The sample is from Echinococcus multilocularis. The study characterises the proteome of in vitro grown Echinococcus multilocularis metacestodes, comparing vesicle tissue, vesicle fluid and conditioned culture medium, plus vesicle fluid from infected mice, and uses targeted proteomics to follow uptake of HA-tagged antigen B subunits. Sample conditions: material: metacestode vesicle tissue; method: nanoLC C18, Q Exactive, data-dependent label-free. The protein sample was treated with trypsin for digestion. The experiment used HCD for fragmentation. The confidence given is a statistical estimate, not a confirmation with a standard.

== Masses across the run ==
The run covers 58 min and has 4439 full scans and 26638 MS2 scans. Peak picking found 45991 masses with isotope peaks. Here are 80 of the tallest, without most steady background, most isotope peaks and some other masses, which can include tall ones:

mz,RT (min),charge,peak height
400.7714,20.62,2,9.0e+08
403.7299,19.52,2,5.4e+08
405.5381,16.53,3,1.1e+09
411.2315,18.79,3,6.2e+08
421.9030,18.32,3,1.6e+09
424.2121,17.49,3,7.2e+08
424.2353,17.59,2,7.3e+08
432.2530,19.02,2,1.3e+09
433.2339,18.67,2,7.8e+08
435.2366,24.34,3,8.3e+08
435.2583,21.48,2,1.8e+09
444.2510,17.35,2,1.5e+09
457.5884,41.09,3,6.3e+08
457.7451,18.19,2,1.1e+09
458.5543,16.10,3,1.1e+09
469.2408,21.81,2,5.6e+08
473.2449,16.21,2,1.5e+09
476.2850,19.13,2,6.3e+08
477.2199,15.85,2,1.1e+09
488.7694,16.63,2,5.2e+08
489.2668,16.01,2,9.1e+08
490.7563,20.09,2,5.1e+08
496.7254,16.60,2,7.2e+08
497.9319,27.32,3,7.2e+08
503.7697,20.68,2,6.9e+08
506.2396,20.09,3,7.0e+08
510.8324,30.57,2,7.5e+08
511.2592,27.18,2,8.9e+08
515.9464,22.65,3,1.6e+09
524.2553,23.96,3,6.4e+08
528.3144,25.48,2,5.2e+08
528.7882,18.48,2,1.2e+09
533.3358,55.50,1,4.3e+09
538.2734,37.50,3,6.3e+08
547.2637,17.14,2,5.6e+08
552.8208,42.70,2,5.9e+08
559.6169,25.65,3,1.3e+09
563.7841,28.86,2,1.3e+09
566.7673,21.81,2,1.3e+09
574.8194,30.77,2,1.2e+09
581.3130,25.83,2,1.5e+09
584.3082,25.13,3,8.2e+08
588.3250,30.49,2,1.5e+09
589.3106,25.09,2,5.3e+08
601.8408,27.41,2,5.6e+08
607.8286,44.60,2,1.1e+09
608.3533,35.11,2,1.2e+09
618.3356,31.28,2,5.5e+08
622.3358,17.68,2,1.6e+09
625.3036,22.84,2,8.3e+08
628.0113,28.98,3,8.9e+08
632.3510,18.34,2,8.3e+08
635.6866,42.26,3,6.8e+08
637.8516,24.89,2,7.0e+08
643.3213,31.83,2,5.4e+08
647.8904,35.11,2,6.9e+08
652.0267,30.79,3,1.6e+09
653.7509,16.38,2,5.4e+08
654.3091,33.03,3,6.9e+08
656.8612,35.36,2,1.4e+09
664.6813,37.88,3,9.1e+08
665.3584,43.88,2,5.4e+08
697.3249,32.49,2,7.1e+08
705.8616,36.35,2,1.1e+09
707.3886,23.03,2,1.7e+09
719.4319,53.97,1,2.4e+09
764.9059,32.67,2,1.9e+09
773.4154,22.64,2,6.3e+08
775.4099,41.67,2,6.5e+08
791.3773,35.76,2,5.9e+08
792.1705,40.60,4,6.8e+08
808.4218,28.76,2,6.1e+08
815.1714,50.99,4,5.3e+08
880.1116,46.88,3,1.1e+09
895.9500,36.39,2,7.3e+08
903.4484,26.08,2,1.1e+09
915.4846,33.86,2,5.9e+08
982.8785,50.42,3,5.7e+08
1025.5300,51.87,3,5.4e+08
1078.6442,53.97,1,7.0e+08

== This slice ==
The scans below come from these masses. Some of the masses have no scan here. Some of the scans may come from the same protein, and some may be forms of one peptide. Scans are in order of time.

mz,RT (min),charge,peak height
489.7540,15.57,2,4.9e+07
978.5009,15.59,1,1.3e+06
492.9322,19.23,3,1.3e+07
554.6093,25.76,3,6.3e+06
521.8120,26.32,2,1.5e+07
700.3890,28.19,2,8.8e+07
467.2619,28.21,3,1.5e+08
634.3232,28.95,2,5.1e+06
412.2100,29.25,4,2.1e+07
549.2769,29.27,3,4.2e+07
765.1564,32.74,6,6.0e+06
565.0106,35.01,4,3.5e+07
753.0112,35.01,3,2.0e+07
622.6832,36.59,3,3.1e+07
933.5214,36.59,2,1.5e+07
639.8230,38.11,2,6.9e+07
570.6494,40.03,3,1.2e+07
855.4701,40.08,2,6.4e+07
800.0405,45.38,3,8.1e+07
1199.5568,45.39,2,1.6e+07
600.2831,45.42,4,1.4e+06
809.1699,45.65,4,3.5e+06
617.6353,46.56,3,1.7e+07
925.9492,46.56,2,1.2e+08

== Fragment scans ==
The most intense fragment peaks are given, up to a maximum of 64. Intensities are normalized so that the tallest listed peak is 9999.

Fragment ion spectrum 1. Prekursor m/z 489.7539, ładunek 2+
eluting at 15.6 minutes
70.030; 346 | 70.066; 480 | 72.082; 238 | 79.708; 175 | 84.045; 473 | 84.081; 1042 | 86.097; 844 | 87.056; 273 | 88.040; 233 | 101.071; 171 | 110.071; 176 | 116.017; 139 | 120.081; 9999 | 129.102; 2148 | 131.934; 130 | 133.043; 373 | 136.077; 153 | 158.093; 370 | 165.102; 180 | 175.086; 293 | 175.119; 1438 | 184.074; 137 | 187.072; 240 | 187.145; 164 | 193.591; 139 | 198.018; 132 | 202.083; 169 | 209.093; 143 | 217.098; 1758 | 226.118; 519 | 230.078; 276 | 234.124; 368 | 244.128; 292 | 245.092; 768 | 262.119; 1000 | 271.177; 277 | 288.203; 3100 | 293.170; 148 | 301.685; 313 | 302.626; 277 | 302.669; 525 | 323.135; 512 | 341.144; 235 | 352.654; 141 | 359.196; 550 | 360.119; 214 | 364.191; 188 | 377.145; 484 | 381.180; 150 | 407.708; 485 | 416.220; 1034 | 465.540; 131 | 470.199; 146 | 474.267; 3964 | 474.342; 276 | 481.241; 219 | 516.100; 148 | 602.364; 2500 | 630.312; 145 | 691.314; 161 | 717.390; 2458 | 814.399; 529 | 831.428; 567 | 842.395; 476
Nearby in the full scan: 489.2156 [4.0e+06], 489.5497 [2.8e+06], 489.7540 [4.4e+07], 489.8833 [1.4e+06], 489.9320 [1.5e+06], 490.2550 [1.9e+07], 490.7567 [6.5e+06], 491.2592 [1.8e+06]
Explained peaks:
84.045 → Imm-E-H2O
84.081 → Imm-K-NH3
86.097 → Imm-L/I
87.056 → Imm-N
88.040 → Imm-D
120.081 → Imm-F
158.093 → y_1-NH3
175.119 → y_1
187.072 → int(GE)
202.083 → int(ND-CO)
230.078 → int(ND)
234.124 → a_2
244.128 → int(DK)
245.092 → b_2-NH3
262.119 → b_2
271.177 → y_2-NH3
288.203 → y_2
293.170 → y_5-NH3 2+
301.685 → y_5 2+
359.196 → y_6 2+
360.119 → b_3-NH3
377.145 → b_3
407.708 → y_7-NH3 2+
416.220 → y_7 2+
474.267 → y_4
481.241 → precursor-NH3 2+
602.364 → y_5
717.390 → y_6
814.399 → y_7-NH3
831.428 → y_7
Suggested sequence: FNDKGELR, secure, 99%
Source protein: phosphoenolpyruvate carboxykinase (GTP) (I3NX80)

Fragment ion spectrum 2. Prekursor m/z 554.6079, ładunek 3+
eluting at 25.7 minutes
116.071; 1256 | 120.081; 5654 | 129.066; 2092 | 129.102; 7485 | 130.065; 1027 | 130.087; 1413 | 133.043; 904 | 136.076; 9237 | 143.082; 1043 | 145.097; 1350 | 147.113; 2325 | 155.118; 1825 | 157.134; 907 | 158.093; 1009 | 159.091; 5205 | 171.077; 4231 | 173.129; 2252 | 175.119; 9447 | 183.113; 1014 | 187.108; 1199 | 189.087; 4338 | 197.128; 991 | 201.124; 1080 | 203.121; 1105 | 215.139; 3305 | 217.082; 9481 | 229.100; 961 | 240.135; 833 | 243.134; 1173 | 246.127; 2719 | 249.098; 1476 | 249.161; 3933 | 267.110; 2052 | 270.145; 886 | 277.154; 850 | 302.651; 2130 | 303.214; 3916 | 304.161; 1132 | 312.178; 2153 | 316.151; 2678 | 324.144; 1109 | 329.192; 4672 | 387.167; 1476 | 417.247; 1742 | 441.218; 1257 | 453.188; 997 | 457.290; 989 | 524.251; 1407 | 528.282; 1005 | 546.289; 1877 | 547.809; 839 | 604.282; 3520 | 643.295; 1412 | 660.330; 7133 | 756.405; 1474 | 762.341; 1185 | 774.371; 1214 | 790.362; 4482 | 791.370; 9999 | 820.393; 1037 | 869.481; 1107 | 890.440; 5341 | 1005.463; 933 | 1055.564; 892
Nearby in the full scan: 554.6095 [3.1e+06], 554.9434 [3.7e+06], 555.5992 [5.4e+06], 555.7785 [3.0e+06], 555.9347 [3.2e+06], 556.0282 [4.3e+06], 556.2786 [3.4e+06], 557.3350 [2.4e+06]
Explained peaks:
136.076 → Imm-Y
158.093 → y_1-NH3
159.091 → Imm-W
175.119 → y_1
249.161 → a_2
277.154 → b_2
329.192 → y_3
453.188 → int(EHW)
457.290 → y_4
820.393 → y_7
869.481 → y_8-CH4SO
1055.564 → y_9-CH4SO
Suggested sequence: YLEHWLSM(+15.99)EKPGR, probable, 90%
Source protein: phosphoenolpyruvate carboxykinase (GTP) (I3NX80)
Probably mixed in: KDFEANGIWYEHR [z=3] - y_2 312.178, y_3 441.218, y_4 604.282, b_7 762.341, y_5 790.362

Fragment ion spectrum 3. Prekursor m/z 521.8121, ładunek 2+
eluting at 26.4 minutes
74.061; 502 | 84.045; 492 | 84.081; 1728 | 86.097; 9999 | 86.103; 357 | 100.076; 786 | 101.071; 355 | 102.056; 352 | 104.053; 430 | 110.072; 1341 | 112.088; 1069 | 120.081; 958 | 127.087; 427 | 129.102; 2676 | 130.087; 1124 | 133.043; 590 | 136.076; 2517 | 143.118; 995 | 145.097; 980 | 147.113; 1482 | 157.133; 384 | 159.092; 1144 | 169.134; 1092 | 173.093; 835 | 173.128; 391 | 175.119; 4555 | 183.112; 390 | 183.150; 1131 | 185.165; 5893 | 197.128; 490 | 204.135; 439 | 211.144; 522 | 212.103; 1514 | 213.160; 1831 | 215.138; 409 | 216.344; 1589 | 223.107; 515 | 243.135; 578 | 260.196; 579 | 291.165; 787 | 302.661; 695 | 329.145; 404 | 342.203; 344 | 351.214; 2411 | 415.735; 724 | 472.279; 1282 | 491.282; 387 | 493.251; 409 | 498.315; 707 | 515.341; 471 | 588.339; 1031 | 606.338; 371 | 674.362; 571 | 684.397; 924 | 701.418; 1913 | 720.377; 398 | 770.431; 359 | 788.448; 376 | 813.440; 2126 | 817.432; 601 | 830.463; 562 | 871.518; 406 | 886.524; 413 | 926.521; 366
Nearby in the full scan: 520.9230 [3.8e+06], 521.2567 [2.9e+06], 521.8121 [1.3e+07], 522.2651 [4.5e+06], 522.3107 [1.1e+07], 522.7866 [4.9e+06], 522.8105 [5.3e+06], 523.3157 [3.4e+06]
Explained peaks:
84.045 → Imm-E-H2O
86.097 → Imm-L/I
102.056 → Imm-E
112.088 → Imm-R-NH3
159.092 → Imm-W
175.119 → y_1
185.165 → a_2
213.160 → b_2
215.138 → int(IE-CO)
243.135 → int(IE)
342.203 → b_3
351.214 → y_5 2+
415.735 → y_6 2+
472.279 → y_7 2+
498.315 → y_4-NH3
515.341 → y_4
684.397 → y_5-NH3
701.418 → y_5
813.440 → y_6-NH3
830.463 → y_6
926.521 → y_7-NH3
Suggested sequence: VIEWALRR, secure, 99%
Source protein: phosphoenolpyruvate carboxykinase (GTP) (I3NX80)

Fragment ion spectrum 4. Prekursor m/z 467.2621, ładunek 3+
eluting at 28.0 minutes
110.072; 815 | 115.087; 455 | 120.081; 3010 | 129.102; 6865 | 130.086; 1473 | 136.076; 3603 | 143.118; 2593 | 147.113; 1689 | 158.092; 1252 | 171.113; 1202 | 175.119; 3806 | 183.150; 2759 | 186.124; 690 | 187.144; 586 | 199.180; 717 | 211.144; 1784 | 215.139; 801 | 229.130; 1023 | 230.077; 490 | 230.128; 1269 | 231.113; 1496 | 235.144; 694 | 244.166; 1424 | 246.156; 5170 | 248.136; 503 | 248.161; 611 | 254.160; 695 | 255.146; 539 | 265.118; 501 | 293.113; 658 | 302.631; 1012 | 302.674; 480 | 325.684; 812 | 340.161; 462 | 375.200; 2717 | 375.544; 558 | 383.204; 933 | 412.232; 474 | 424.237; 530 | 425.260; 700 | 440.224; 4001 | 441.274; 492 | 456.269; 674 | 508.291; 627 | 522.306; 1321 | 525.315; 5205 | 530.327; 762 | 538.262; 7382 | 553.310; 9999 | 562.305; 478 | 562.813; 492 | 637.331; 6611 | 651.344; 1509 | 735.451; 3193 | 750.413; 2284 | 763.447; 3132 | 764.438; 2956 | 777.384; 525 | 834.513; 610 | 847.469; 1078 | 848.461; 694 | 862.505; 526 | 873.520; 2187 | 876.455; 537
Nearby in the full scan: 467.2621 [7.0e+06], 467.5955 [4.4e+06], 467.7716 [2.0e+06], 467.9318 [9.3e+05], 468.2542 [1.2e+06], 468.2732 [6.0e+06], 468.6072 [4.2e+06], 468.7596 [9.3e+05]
Explained peaks:
136.076 → Imm-Y
143.118 → int(GI-CO)
158.092 → y_1-NH3
171.113 → int(GI)
175.119 → y_1
183.150 → int(IP-CO)
211.144 → int(IP)
229.130 → y_2-NH3
246.156 → y_2
254.160 → b_2
265.118 → int(YE-CO)
293.113 → int(YE)
325.684 → b_6 2+
375.200 → y_3
383.204 → b_3
412.232 → a_4
424.237 → y_7 2+
440.224 → b_4
525.315 → a_5
538.262 → y_4
553.310 → b_5
637.331 → y_5
735.451 → a_7
750.413 → y_6
763.447 → b_7
847.469 → y_7
862.505 → b_8
Suggested sequence: RPEGIPLVYEAR, secure, 99%
Source protein: phosphoenolpyruvate carboxykinase (GTP) (I3NX80)

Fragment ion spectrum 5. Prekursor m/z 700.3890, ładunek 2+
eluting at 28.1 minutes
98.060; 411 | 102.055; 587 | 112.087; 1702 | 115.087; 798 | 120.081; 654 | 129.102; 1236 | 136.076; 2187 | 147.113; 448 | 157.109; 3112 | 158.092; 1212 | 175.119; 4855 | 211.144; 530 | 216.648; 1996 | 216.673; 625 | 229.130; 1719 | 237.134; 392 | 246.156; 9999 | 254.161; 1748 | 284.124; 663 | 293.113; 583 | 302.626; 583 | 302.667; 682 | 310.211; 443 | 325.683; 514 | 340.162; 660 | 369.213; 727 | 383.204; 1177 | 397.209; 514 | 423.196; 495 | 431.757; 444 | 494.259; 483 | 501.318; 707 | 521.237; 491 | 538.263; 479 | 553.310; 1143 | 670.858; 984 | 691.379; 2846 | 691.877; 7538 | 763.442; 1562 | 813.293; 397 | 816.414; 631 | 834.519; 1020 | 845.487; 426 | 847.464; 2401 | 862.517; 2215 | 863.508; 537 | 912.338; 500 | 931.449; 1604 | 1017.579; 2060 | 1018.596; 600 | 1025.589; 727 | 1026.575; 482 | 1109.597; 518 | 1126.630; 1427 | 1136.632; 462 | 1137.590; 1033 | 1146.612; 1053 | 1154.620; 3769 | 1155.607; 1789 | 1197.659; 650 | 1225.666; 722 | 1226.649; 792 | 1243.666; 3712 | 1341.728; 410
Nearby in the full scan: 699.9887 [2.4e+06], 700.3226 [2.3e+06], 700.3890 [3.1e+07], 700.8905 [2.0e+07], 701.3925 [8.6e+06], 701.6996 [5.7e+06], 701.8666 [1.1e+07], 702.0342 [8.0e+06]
Same neutral mass as scan 4, at another charge and at about the same time. The peaks in common include that scan's b_5, b_6 2+, b_7, b_8, y_1, y_2, y_4 and y_7.
Explained peaks:
102.055 → Imm-E
112.087 → Imm-R-NH3
136.076 → Imm-Y
157.109 → y_1-H2O
158.092 → y_1-NH3
175.119 → y_1
211.144 → int(IP)
229.130 → y_2-NH3
237.134 → b_2-NH3
246.156 → y_2
254.161 → b_2
284.124 → int(PEG)
293.113 → int(YE)
310.211 → int(PLV)
325.683 → b_6 2+
383.204 → b_3
397.209 → int(PEGI)
423.196 → b_4-NH3
431.757 → b_8 2+
494.259 → int(PEGIP)
521.237 → y_4-NH3
538.263 → y_4
553.310 → b_5
691.379 → precursor-H2O 2+
691.877 → precursor-NH3 2+
763.442 → b_7
834.519 → a_8
845.487 → b_8-NH3
847.464 → y_7
862.517 → b_8
1017.579 → y_9
1025.589 → b_9
1126.630 → a_10
1137.590 → b_10-NH3
1146.612 → y_10
1154.620 → b_10
1197.659 → a_11
1225.666 → b_11
1226.649 → y_11-NH3
1243.666 → y_11
Suggested sequence: RPEGIPLVYEAR, secure, 99%
Source protein: phosphoenolpyruvate carboxykinase (GTP) (I3NX80)

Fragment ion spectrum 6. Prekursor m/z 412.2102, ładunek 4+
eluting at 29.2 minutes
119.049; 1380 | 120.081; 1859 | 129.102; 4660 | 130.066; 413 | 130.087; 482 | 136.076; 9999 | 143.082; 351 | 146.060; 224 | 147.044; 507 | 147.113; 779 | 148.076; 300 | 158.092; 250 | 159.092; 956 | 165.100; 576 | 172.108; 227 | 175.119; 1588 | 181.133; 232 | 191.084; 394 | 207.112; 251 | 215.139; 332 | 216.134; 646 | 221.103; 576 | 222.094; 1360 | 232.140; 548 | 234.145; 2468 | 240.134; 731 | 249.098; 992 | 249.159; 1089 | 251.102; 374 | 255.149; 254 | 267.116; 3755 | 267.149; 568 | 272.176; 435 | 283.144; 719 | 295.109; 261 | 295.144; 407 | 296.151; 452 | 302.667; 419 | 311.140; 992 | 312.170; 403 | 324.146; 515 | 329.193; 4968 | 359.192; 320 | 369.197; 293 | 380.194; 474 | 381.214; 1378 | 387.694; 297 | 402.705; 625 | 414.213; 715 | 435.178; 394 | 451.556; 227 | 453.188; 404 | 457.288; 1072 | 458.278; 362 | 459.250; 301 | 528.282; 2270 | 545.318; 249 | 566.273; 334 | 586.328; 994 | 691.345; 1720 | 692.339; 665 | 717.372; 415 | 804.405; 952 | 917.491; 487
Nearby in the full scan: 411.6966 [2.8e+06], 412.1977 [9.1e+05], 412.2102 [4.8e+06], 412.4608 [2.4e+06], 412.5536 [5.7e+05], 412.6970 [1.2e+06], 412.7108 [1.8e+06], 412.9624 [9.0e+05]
Relative to scan 2, this peptide measures about 15.99 Da lighter. Shared peaks include that scan's y_1, y_3 and y_4. Moved by the same mass: that scan's y_7 to 804.405.
Explained peaks:
136.076 → Imm-Y
158.092 → y_1-NH3
159.092 → Imm-W
165.100 → y_3 2+
175.119 → y_1
232.140 → y_2
249.159 → a_2
296.151 → int(HW-CO)
312.170 → y_3-NH3
324.146 → int(HW)
329.193 → y_3
359.192 → y_6 2+
380.194 → int(LEH)
402.705 → y_7 2+
414.213 → y_10 3+
435.178 → int(EHW-H2O)
453.188 → int(EHW)
457.288 → y_4
459.250 → y_8 2+
566.273 → int(LEHW)
586.328 → y_5
717.372 → y_6
804.405 → y_7
917.491 → y_8
Suggested sequence: YLEHWLSMEKPGR, secure, 99%
Source protein: phosphoenolpyruvate carboxykinase (GTP) (I3NX80)

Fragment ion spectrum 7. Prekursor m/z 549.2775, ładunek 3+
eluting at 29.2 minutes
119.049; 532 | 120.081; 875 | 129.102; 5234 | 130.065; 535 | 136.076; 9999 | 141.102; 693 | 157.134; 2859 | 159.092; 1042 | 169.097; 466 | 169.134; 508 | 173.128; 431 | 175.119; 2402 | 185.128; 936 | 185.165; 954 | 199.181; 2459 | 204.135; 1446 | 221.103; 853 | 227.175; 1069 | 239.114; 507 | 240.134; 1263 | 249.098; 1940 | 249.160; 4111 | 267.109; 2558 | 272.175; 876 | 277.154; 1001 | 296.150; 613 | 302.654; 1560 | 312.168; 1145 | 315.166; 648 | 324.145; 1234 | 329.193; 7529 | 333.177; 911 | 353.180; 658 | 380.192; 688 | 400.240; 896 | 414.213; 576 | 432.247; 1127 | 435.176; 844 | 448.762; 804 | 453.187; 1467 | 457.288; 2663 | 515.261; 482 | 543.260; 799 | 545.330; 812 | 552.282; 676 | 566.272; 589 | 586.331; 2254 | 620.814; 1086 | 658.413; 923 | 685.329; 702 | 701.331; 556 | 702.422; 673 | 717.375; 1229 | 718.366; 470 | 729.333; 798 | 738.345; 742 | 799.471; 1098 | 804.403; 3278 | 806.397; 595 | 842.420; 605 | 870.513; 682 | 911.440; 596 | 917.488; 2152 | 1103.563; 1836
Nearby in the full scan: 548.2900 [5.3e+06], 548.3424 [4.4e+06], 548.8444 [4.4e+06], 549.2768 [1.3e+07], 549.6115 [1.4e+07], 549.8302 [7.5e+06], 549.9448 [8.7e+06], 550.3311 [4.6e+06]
The same neutral mass as scan 6, in a different charge state and at about the same time. Shared peaks include that scan's y_1, y_3, y_4, y_5, y_6, y_7, y_8 and y_10 3+.
Explained peaks:
136.076 → Imm-Y
159.092 → Imm-W
175.119 → y_1
239.114 → int(EH-CO)
249.098 → int(EH-H2O)
249.160 → a_2
267.109 → int(EH)
277.154 → b_2
296.150 → int(HW-CO)
312.168 → y_3-NH3
324.145 → int(HW)
329.193 → y_3
380.192 → int(LEH)
414.213 → y_10 3+
435.176 → int(EHW-H2O)
453.187 → int(EHW)
457.288 → y_4
515.261 → a_4
543.260 → b_4
552.282 → y_9 2+
566.272 → int(LEHW)
586.331 → y_5
620.814 → y_10 2+
685.329 → y_11 2+
717.375 → y_6
729.333 → b_5
804.403 → y_7
842.420 → b_6
911.440 → b_7-H2O
917.488 → y_8
1103.563 → y_9
Suggested sequence: YLEHWLSMEKPGR, secure, 99%
Source protein: phosphoenolpyruvate carboxykinase (GTP) (I3NX80)
Probably mixed in: ALQQLLVEGK [z=2] - b_2 185.128, y_2 204.135, y_3 333.177, y_4 432.247, y_5 545.330, y_6 658.413

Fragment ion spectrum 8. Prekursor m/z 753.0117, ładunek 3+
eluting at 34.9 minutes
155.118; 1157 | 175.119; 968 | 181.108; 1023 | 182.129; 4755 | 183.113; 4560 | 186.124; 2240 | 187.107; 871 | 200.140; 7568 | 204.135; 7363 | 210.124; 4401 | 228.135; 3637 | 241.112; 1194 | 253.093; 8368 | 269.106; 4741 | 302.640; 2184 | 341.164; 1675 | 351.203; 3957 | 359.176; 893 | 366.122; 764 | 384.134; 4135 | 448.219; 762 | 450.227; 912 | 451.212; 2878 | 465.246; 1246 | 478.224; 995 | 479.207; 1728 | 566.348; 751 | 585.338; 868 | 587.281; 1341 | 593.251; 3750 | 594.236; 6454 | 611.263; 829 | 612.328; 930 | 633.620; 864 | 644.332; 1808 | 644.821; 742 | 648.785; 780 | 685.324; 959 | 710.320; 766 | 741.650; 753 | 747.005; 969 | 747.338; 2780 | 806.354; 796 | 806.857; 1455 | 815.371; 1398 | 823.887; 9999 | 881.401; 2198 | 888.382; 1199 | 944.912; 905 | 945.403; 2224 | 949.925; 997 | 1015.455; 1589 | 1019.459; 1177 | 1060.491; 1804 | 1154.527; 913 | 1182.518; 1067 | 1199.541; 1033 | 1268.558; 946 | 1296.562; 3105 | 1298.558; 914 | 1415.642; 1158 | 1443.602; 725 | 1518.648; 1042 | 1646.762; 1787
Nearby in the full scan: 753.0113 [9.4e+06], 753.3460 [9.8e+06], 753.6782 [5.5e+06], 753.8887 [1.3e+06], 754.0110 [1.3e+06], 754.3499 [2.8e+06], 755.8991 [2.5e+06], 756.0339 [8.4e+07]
Explained peaks:
186.124 → y_2-H2O
187.107 → y_2-NH3
200.140 → a_2
204.135 → y_2
210.124 → b_2-H2O
228.135 → b_2
241.112 → int(MH-CO)
253.093 → int(HD)
269.106 → int(MH)
341.164 → b_3-H2O
351.203 → y_3
359.176 → b_3
384.134 → int(MHD)
448.219 → y_4-NH3
465.246 → y_4
478.224 → b_4-H2O
479.207 → b_4-NH3
587.281 → int(PMAMR)
593.251 → b_5-H2O
594.236 → b_5-NH3
611.263 → b_5
633.620 → y_16 3+
685.324 → y_6
747.005 → precursor-H2O 3+
747.338 → precursor-NH3 3+
806.354 → b_14-H2O 2+
806.857 → b_14-NH3 2+
815.371 → b_14 2+
823.887 → y_14 2+
881.401 → y_15 2+
888.382 → b_15-NH3 2+
944.912 → b_16-H2O 2+
945.403 → b_16-NH3 2+
949.925 → y_16 2+
1015.455 → y_17 2+
1060.491 → y_9
1646.762 → y_14
Suggested sequence: QVMHDPMAMRPFMGYNFGK, secure, 99%
Source protein: phosphoenolpyruvate carboxykinase (GTP) (I3NX80)

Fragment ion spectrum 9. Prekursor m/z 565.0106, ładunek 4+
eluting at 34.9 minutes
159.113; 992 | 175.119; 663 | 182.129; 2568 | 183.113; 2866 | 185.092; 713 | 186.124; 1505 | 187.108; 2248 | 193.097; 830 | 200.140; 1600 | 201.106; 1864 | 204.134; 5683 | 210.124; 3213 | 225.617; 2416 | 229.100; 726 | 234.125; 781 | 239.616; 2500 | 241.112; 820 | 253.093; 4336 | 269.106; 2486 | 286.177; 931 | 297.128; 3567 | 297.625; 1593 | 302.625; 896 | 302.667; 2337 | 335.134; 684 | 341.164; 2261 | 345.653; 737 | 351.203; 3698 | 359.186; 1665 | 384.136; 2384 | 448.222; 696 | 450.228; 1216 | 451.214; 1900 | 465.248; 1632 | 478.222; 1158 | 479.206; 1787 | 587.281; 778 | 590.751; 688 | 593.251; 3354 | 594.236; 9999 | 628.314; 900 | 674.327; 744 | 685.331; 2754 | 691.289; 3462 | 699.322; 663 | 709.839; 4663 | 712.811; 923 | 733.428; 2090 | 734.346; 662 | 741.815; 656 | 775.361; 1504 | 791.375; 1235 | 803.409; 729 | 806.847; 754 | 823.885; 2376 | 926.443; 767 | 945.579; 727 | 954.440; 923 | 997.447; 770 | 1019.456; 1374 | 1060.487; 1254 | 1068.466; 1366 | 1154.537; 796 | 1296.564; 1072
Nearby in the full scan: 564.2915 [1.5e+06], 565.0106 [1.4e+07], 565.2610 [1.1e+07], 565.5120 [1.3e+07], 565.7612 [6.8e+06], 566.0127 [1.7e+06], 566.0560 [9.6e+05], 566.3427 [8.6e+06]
Same neutral mass as scan 8, at another charge and at about the same time. Recurring here: scan 8's y_2, y_3, y_4, y_6, y_9 and y_14 2+.
Explained peaks:
186.124 → y_2-H2O
187.108 → y_2-NH3
200.140 → a_2
201.106 → int(PM-CO)
204.134 → y_2
210.124 → b_2-H2O
229.100 → int(PM)
239.616 → b_4-H2O 2+
241.112 → int(MH-CO)
253.093 → int(HD)
269.106 → int(MH)
297.128 → b_5-H2O 2+
297.625 → b_5-NH3 2+
335.134 → int(GYN)
341.164 → b_3-H2O
345.653 → b_6-H2O 2+
351.203 → y_3
359.186 → int(AMR)
384.136 → int(MHD)
448.222 → y_4-NH3
465.248 → y_4
478.222 → b_4-H2O
479.206 → b_4-NH3
587.281 → int(PMAMR)
590.751 → b_10-NH3 2+
593.251 → b_5-H2O
594.236 → b_5-NH3
628.314 → y_5
674.327 → y_11 2+
685.331 → y_6
691.289 → b_6-NH3
709.839 → y_12 2+
712.811 → b_12-NH3 2+
775.361 → y_13 2+
806.847 → b_14-NH3 2+
823.885 → y_14 2+
1060.487 → y_9
Suggested sequence: QVMHDPMAMRPFMGYNFGK, secure, 99%
Source protein: phosphoenolpyruvate carboxykinase (GTP) (I3NX80)

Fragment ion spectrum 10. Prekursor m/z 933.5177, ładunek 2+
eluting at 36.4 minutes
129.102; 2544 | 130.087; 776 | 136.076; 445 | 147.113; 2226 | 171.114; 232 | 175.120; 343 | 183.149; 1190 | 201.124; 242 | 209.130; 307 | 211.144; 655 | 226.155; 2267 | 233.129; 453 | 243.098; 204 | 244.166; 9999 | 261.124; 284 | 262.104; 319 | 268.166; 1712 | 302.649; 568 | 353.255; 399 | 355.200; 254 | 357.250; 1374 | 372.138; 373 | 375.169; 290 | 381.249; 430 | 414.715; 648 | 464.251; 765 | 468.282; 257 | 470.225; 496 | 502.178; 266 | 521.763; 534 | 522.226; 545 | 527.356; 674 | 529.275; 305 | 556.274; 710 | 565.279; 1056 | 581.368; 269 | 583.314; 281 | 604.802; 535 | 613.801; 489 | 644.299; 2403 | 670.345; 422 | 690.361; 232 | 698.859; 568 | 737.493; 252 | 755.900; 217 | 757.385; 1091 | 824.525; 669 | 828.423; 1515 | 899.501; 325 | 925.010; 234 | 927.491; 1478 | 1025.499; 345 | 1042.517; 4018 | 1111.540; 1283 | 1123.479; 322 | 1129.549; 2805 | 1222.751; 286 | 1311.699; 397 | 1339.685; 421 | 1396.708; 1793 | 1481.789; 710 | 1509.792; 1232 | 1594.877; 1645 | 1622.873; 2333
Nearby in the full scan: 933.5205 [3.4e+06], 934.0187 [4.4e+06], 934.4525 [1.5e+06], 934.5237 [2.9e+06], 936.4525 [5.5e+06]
Explained peaks:
129.102 → y_1-H2O
130.087 → y_1-NH3
147.113 → y_1
171.114 → int(AV)
183.149 → int(PI-CO)
211.144 → int(PI)
226.155 → y_2-H2O
244.166 → y_2
268.166 → int(PIG)
355.200 → int(SPIG)
357.250 → y_3
381.249 → int(PIGL)
464.251 → b_9 2+
521.763 → b_10 2+
527.356 → y_5
529.275 → b_5
556.274 → b_11-H2O 2+
565.279 → b_11 2+
604.802 → b_12-H2O 2+
613.801 → b_12 2+
644.299 → b_6
670.345 → b_13 2+
698.859 → b_14 2+
737.493 → y_7
757.385 → b_7
824.525 → y_8
828.423 → b_8
899.501 → a_9
925.010 → precursor-NH3 2+
927.491 → b_9
1025.499 → b_10-NH3
1042.517 → b_10
1111.540 → b_11-H2O
1129.549 → b_11
1222.751 → y_12
1311.699 → a_13
1339.685 → b_13
1396.708 → b_14
1481.789 → a_15
1509.792 → b_15
1594.877 → a_16
1622.873 → b_16
Suggested sequence: RVSGEDIAVDSPIGLLPK, secure, 99%
Source protein: phosphoenolpyruvate carboxykinase (GTP) (I3NX80)

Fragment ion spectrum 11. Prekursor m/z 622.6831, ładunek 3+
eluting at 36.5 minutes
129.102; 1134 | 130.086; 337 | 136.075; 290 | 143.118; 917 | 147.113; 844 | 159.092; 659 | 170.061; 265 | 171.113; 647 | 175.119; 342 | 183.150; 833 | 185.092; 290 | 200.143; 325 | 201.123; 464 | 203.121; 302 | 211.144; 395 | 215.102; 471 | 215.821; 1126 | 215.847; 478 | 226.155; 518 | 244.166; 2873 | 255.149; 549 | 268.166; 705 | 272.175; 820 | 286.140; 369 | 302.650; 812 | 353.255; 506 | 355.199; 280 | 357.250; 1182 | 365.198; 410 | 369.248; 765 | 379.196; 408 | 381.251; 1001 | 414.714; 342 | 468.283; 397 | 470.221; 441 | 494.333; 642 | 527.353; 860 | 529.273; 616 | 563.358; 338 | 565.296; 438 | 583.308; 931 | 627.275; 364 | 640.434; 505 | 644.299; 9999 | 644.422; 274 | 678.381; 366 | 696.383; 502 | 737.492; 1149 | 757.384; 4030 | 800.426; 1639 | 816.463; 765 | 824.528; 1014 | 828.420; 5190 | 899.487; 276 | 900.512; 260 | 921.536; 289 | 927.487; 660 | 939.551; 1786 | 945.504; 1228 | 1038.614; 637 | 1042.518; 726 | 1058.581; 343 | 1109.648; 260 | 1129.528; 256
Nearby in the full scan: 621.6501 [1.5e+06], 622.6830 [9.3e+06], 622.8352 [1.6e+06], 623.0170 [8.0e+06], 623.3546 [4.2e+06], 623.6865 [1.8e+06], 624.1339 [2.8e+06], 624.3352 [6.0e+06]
Same neutral mass as scan 10, at another charge and at about the same time. The peaks in common include scan 10's b_9, b_10, y_1, y_2, y_3, y_5, y_7 and y_8.
Explained peaks:
129.102 → y_1-H2O
130.086 → y_1-NH3
143.118 → int(AV-CO)
147.113 → y_1
171.113 → int(AV)
183.150 → int(PI-CO)
185.092 → int(SP)
211.144 → int(PI)
215.102 → int(VD)
226.155 → y_2-H2O
244.166 → y_2
268.166 → int(PIG)
286.140 → int(AVD)
355.199 → int(SPIG)
357.250 → y_3
369.248 → y_7 2+
379.196 → b_7 2+
381.251 → int(PIGL)
414.714 → b_8 2+
494.333 → int(PIGLL)
527.353 → y_5
529.273 → b_5
627.275 → b_6-NH3
640.434 → y_6
644.299 → b_6
737.492 → y_7
757.384 → b_7
800.426 → a_8
824.528 → y_8
828.420 → b_8
921.536 → y_9-H2O
927.487 → b_9
939.551 → y_9
1038.614 → y_10
1042.518 → b_10
1109.648 → y_11
Suggested sequence: RVSGEDIAVDSPIGLLPK, secure, 99%
Source protein: phosphoenolpyruvate carboxykinase (GTP) (I3NX80)

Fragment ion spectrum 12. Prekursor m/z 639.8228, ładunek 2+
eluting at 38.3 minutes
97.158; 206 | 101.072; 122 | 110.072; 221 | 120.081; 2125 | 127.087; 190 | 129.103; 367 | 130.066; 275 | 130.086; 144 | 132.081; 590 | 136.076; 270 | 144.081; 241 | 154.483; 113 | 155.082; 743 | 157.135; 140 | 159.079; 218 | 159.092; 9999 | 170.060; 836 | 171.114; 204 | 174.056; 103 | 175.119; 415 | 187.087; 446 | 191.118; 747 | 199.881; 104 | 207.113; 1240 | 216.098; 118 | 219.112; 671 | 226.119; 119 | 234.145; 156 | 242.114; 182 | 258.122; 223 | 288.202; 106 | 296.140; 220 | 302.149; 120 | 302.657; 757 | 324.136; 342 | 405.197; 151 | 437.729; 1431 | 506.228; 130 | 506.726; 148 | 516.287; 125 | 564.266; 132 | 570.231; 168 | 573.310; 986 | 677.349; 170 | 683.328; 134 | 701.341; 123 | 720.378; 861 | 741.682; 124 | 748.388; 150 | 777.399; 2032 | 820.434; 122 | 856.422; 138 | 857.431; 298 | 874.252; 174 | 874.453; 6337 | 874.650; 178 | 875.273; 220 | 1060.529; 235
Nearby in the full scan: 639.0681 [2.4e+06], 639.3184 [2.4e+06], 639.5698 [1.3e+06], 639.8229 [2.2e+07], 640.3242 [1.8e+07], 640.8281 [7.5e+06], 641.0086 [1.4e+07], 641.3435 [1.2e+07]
Explained peaks:
120.081 → Imm-F
127.087 → int(PG-CO)
155.082 → int(PG)
159.092 → Imm-W
175.119 → y_1
191.118 → a_2
219.112 → b_2
258.122 → int(AW)
288.202 → y_2
302.149 → int(PGF)
437.729 → y_8 2+
516.287 → y_4
573.310 → y_5
720.378 → y_6
777.399 → y_7
857.431 → y_8-NH3
874.453 → y_8
1060.529 → y_9
Suggested sequence: FAWPGFGNNIR, secure, 99%
Source protein: phosphoenolpyruvate carboxykinase (GTP) (I3NX80)

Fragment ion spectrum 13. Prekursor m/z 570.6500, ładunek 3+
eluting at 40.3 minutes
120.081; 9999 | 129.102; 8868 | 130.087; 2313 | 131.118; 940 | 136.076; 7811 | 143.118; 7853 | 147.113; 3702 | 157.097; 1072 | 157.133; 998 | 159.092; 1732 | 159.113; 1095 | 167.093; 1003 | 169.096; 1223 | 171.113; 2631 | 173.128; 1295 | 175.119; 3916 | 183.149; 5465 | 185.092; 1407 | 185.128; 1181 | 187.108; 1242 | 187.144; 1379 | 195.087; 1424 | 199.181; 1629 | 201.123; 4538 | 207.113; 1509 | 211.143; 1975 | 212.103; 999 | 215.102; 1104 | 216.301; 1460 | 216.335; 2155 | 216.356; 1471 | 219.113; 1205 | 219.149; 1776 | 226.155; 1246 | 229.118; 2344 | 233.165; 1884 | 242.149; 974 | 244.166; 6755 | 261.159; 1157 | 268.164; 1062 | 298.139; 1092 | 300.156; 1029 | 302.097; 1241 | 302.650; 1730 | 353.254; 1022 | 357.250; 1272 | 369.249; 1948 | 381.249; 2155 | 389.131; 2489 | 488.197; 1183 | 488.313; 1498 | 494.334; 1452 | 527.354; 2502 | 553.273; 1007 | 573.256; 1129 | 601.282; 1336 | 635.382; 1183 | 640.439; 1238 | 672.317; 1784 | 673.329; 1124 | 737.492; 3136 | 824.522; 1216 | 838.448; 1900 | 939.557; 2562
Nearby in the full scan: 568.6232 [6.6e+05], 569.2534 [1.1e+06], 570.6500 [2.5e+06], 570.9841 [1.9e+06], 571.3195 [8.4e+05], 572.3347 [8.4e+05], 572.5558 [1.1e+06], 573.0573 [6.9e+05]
Compared with scan 10, the neutral mass is about 156.09 Da lighter. Recurring here: scan 10's y_1, y_2, y_3, y_5, y_7 and y_8. Shifted by that mass: scan 10's b_6 to 488.197 (b_5 here), b_7 to 601.282 (b_6 here), b_8 to 672.317 (b_7 here).
Explained peaks:
129.102 → y_1-H2O
130.087 → y_1-NH3
147.113 → y_1
159.113 → a_2
169.096 → b_2-H2O
187.108 → b_2
226.155 → y_2-H2O
244.166 → y_2
268.164 → int(PIG)
300.156 → int(DIA)
302.097 → int(GED)
357.250 → y_3
369.249 → y_7 2+
381.249 → int(PIGL)
389.131 → int(SGED)
488.197 → b_5
494.334 → int(PIGLL)
527.354 → y_5
601.282 → b_6
640.439 → y_6
672.317 → b_7
737.492 → y_7
824.522 → y_8
939.557 → y_9
Suggested sequence: VSGEDIAVDSPIGLLPK, secure, 99%
Source protein: phosphoenolpyruvate carboxykinase (GTP) (I3NX80)

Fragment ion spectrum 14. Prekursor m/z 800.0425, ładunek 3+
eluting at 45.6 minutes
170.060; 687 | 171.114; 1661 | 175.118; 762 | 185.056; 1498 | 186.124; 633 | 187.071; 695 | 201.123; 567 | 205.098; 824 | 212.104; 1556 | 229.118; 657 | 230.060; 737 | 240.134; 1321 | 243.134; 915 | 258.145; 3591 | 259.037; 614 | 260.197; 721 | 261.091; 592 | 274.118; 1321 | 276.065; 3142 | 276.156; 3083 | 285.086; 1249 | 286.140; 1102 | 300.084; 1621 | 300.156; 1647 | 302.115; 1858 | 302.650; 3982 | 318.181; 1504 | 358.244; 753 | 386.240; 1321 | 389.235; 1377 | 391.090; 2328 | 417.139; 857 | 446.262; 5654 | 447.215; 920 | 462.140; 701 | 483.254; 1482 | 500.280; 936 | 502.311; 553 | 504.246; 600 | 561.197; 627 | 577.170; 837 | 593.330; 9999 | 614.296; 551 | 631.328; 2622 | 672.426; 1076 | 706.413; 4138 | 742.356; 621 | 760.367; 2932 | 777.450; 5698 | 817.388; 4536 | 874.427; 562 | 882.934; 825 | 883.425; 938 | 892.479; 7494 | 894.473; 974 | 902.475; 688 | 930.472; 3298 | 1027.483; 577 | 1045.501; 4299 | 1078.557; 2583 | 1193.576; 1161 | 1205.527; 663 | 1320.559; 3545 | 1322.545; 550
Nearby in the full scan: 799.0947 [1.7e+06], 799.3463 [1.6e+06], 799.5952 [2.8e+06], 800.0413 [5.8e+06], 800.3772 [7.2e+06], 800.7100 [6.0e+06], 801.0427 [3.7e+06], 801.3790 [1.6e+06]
Explained peaks:
171.114 → int(GL)
186.124 → b_2
187.071 → int(EG)
201.123 → int(SI)
205.098 → int(FG)
229.118 → int(LD)
243.134 → int(LE)
258.145 → y_2-H2O
261.091 → int(ME)
274.118 → int(DW-CO)
276.065 → int(DC(+57.02))
276.156 → y_2
286.140 → int(GLD)
300.156 → int(EGL)
302.115 → int(DW)
318.181 → int(IFG)
358.244 → a_4
386.240 → b_4
389.235 → y_3
391.090 → int(DC(+57.02)D)
417.139 → int(DWD)
446.262 → y_4
483.254 → b_5-NH3
500.280 → b_5
577.170 → int(DC(+57.02)DW)
593.330 → y_5
614.296 → b_6-NH3
631.328 → b_6
706.413 → y_6
742.356 → b_7-H2O
760.367 → b_7
777.450 → y_7
817.388 → b_8
892.479 → y_8
902.475 → a_9
930.472 → b_9
1027.483 → b_10-H2O
1045.501 → b_10
1078.557 → y_9
1193.576 → y_10
1205.527 → b_11
1320.559 → b_12
Suggested sequence: KGSINMEGLDC(+57.02)DWDAIFGLEK, secure, 99%
Source protein: phosphoenolpyruvate carboxykinase (GTP) (I3NX80)

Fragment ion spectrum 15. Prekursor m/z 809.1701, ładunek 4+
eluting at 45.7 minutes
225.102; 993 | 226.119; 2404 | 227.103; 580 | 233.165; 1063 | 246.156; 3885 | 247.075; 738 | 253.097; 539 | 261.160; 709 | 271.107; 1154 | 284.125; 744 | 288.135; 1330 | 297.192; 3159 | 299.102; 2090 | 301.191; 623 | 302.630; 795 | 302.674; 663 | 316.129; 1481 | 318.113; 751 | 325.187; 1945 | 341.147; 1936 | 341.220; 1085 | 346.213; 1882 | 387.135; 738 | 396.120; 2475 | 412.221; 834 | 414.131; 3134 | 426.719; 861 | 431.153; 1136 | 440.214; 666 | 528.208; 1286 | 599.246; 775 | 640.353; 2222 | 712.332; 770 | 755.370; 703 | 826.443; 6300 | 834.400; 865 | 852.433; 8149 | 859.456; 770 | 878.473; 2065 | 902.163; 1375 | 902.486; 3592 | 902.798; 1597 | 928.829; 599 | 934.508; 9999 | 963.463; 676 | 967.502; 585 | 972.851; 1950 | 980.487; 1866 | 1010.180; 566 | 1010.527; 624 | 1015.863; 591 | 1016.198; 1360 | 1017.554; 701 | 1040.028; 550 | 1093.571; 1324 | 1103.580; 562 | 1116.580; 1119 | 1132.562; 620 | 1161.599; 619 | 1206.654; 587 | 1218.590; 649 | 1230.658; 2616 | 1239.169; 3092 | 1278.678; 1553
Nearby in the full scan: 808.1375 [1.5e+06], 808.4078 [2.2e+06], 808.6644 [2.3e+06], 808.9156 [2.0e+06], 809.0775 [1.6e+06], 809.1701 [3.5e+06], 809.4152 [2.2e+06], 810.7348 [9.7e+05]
Explained peaks:
226.119 → int(PAG)
246.156 → y_2
284.125 → int(DPA)
288.135 → a_2
316.129 → b_2
325.187 → int(PAGV)
341.147 → int(DPAG)
431.153 → b_3
528.208 → b_4
599.246 → b_5
826.443 → y_22 3+
859.456 → y_23 3+
878.473 → y_24 3+
902.163 → y_25 3+
934.508 → y_26 3+
972.851 → y_27 3+
1015.863 → y_28 3+
1016.198 → y_28 3+ isotope
1017.554 → y_9
1230.658 → y_22-NH3 2+
1239.169 → y_22 2+
Suggested sequence: WEDPAGVPVSVFMFGGRRPEGIPLVYEAR isolated at M+2, uncertain, 55%
Source protein: phosphoenolpyruvate carboxykinase (GTP) (I3NX80), if the peptide is right

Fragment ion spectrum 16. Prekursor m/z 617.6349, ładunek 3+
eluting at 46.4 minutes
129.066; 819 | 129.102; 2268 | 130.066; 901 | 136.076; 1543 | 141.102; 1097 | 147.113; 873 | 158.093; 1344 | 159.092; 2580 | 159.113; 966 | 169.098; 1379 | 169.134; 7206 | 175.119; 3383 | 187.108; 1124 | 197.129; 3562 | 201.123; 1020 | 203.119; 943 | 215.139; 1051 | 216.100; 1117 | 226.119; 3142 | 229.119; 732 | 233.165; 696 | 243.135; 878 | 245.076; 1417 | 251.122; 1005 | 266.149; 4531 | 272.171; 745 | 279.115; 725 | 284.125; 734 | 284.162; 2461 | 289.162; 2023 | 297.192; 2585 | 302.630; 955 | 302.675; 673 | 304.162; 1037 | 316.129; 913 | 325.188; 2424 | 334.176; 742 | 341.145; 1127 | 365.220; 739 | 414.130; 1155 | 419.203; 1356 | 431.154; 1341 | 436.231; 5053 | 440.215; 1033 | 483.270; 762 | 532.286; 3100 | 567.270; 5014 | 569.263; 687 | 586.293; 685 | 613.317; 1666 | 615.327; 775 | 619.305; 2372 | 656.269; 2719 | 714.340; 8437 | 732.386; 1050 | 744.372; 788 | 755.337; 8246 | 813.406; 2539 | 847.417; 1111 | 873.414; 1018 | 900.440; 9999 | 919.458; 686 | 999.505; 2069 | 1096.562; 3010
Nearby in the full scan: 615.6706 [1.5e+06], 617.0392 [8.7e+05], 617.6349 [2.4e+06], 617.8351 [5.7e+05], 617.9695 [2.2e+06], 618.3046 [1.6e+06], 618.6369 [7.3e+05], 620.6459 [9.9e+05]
Explained peaks:
129.066 → int(AG)
141.102 → int(PA-CO)
158.093 → y_1-NH3
159.092 → Imm-W
159.113 → int(VS-CO)
169.098 → int(PA)
169.134 → int(VP-CO)
175.119 → y_1
187.108 → int(VS)
197.129 → int(VP)
226.119 → int(PAG)
245.076 → int(ED)
251.122 → int(FM-CO)
266.149 → int(PVS-H2O)
279.115 → int(FM)
284.125 → int(DPA)
284.162 → int(PVS)
289.162 → y_3
316.129 → b_2
325.188 → int(PAGV)
334.176 → int(SVF)
341.145 → int(DPAG)
419.203 → y_4-NH3
431.154 → b_3
436.231 → y_4
567.270 → y_5
656.269 → b_6
714.340 → y_6
755.337 → b_7
813.406 → y_7
900.440 → y_8
999.505 → y_9
1096.562 → y_10
Suggested sequence: WEDPAGVPVSVFMFGGR, secure, 99%
Source protein: phosphoenolpyruvate carboxykinase (GTP) (I3NX80)

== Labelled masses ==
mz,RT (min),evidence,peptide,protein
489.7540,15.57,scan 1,FNDKGELR,phosphoenolpyruvate carboxykinase (GTP) (I3NX80)
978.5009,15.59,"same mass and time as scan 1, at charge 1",FNDKGELR,phosphoenolpyruvate carboxykinase (GTP) (I3NX80)
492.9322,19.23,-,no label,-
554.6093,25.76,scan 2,YLEHWLSM(+15.99)EKPGR,phosphoenolpyruvate carboxykinase (GTP) (I3NX80)
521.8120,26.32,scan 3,VIEWALRR,phosphoenolpyruvate carboxykinase (GTP) (I3NX80)
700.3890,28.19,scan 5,RPEGIPLVYEAR,phosphoenolpyruvate carboxykinase (GTP) (I3NX80)
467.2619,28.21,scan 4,RPEGIPLVYEAR,phosphoenolpyruvate carboxykinase (GTP) (I3NX80)
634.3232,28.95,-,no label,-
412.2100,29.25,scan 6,YLEHWLSMEKPGR,phosphoenolpyruvate carboxykinase (GTP) (I3NX80)
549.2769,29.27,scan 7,YLEHWLSMEKPGR,phosphoenolpyruvate carboxykinase (GTP) (I3NX80)
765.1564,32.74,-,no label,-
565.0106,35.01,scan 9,QVMHDPMAMRPFMGYNFGK,phosphoenolpyruvate carboxykinase (GTP) (I3NX80)
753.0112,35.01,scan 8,QVMHDPMAMRPFMGYNFGK,phosphoenolpyruvate carboxykinase (GTP) (I3NX80)
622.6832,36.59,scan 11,RVSGEDIAVDSPIGLLPK,phosphoenolpyruvate carboxykinase (GTP) (I3NX80)
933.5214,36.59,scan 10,RVSGEDIAVDSPIGLLPK,phosphoenolpyruvate carboxykinase (GTP) (I3NX80)
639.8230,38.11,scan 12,FAWPGFGNNIR,phosphoenolpyruvate carboxykinase (GTP) (I3NX80)
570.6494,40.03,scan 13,VSGEDIAVDSPIGLLPK,phosphoenolpyruvate carboxykinase (GTP) (I3NX80)
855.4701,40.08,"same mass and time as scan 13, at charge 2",VSGEDIAVDSPIGLLPK,phosphoenolpyruvate carboxykinase (GTP) (I3NX80)
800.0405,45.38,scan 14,KGSINMEGLDC(+57.02)DWDAIFGLEK,phosphoenolpyruvate carboxykinase (GTP) (I3NX80)
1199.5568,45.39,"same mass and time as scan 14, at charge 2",KGSINMEGLDC(+57.02)DWDAIFGLEK,phosphoenolpyruvate carboxykinase (GTP) (I3NX80)
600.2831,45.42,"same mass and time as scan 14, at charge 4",KGSINMEGLDC(+57.02)DWDAIFGLEK,phosphoenolpyruvate carboxykinase (GTP) (I3NX80)
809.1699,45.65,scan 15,WEDPAGVPVSVFMFGGRRPEGIPLVYEAR isolated at M+2 (uncertain),"phosphoenolpyruvate carboxykinase (GTP) (I3NX80), if the peptide is right"
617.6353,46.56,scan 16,WEDPAGVPVSVFMFGGR,phosphoenolpyruvate carboxykinase (GTP) (I3NX80)
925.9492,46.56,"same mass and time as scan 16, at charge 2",WEDPAGVPVSVFMFGGR,phosphoenolpyruvate carboxykinase (GTP) (I3NX80)

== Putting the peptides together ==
- Scans 1, 2, 3, 4, 5, 6, 7, 8, 9, 10, 11, 12, 13, 14 and 16: 10 peptides of phosphoenolpyruvate carboxykinase (GTP) (I3NX80). These scans cover residues 339-346, 444-472, 498-529 and 548-604 of its 644 residues. Scan 15 may belong here too.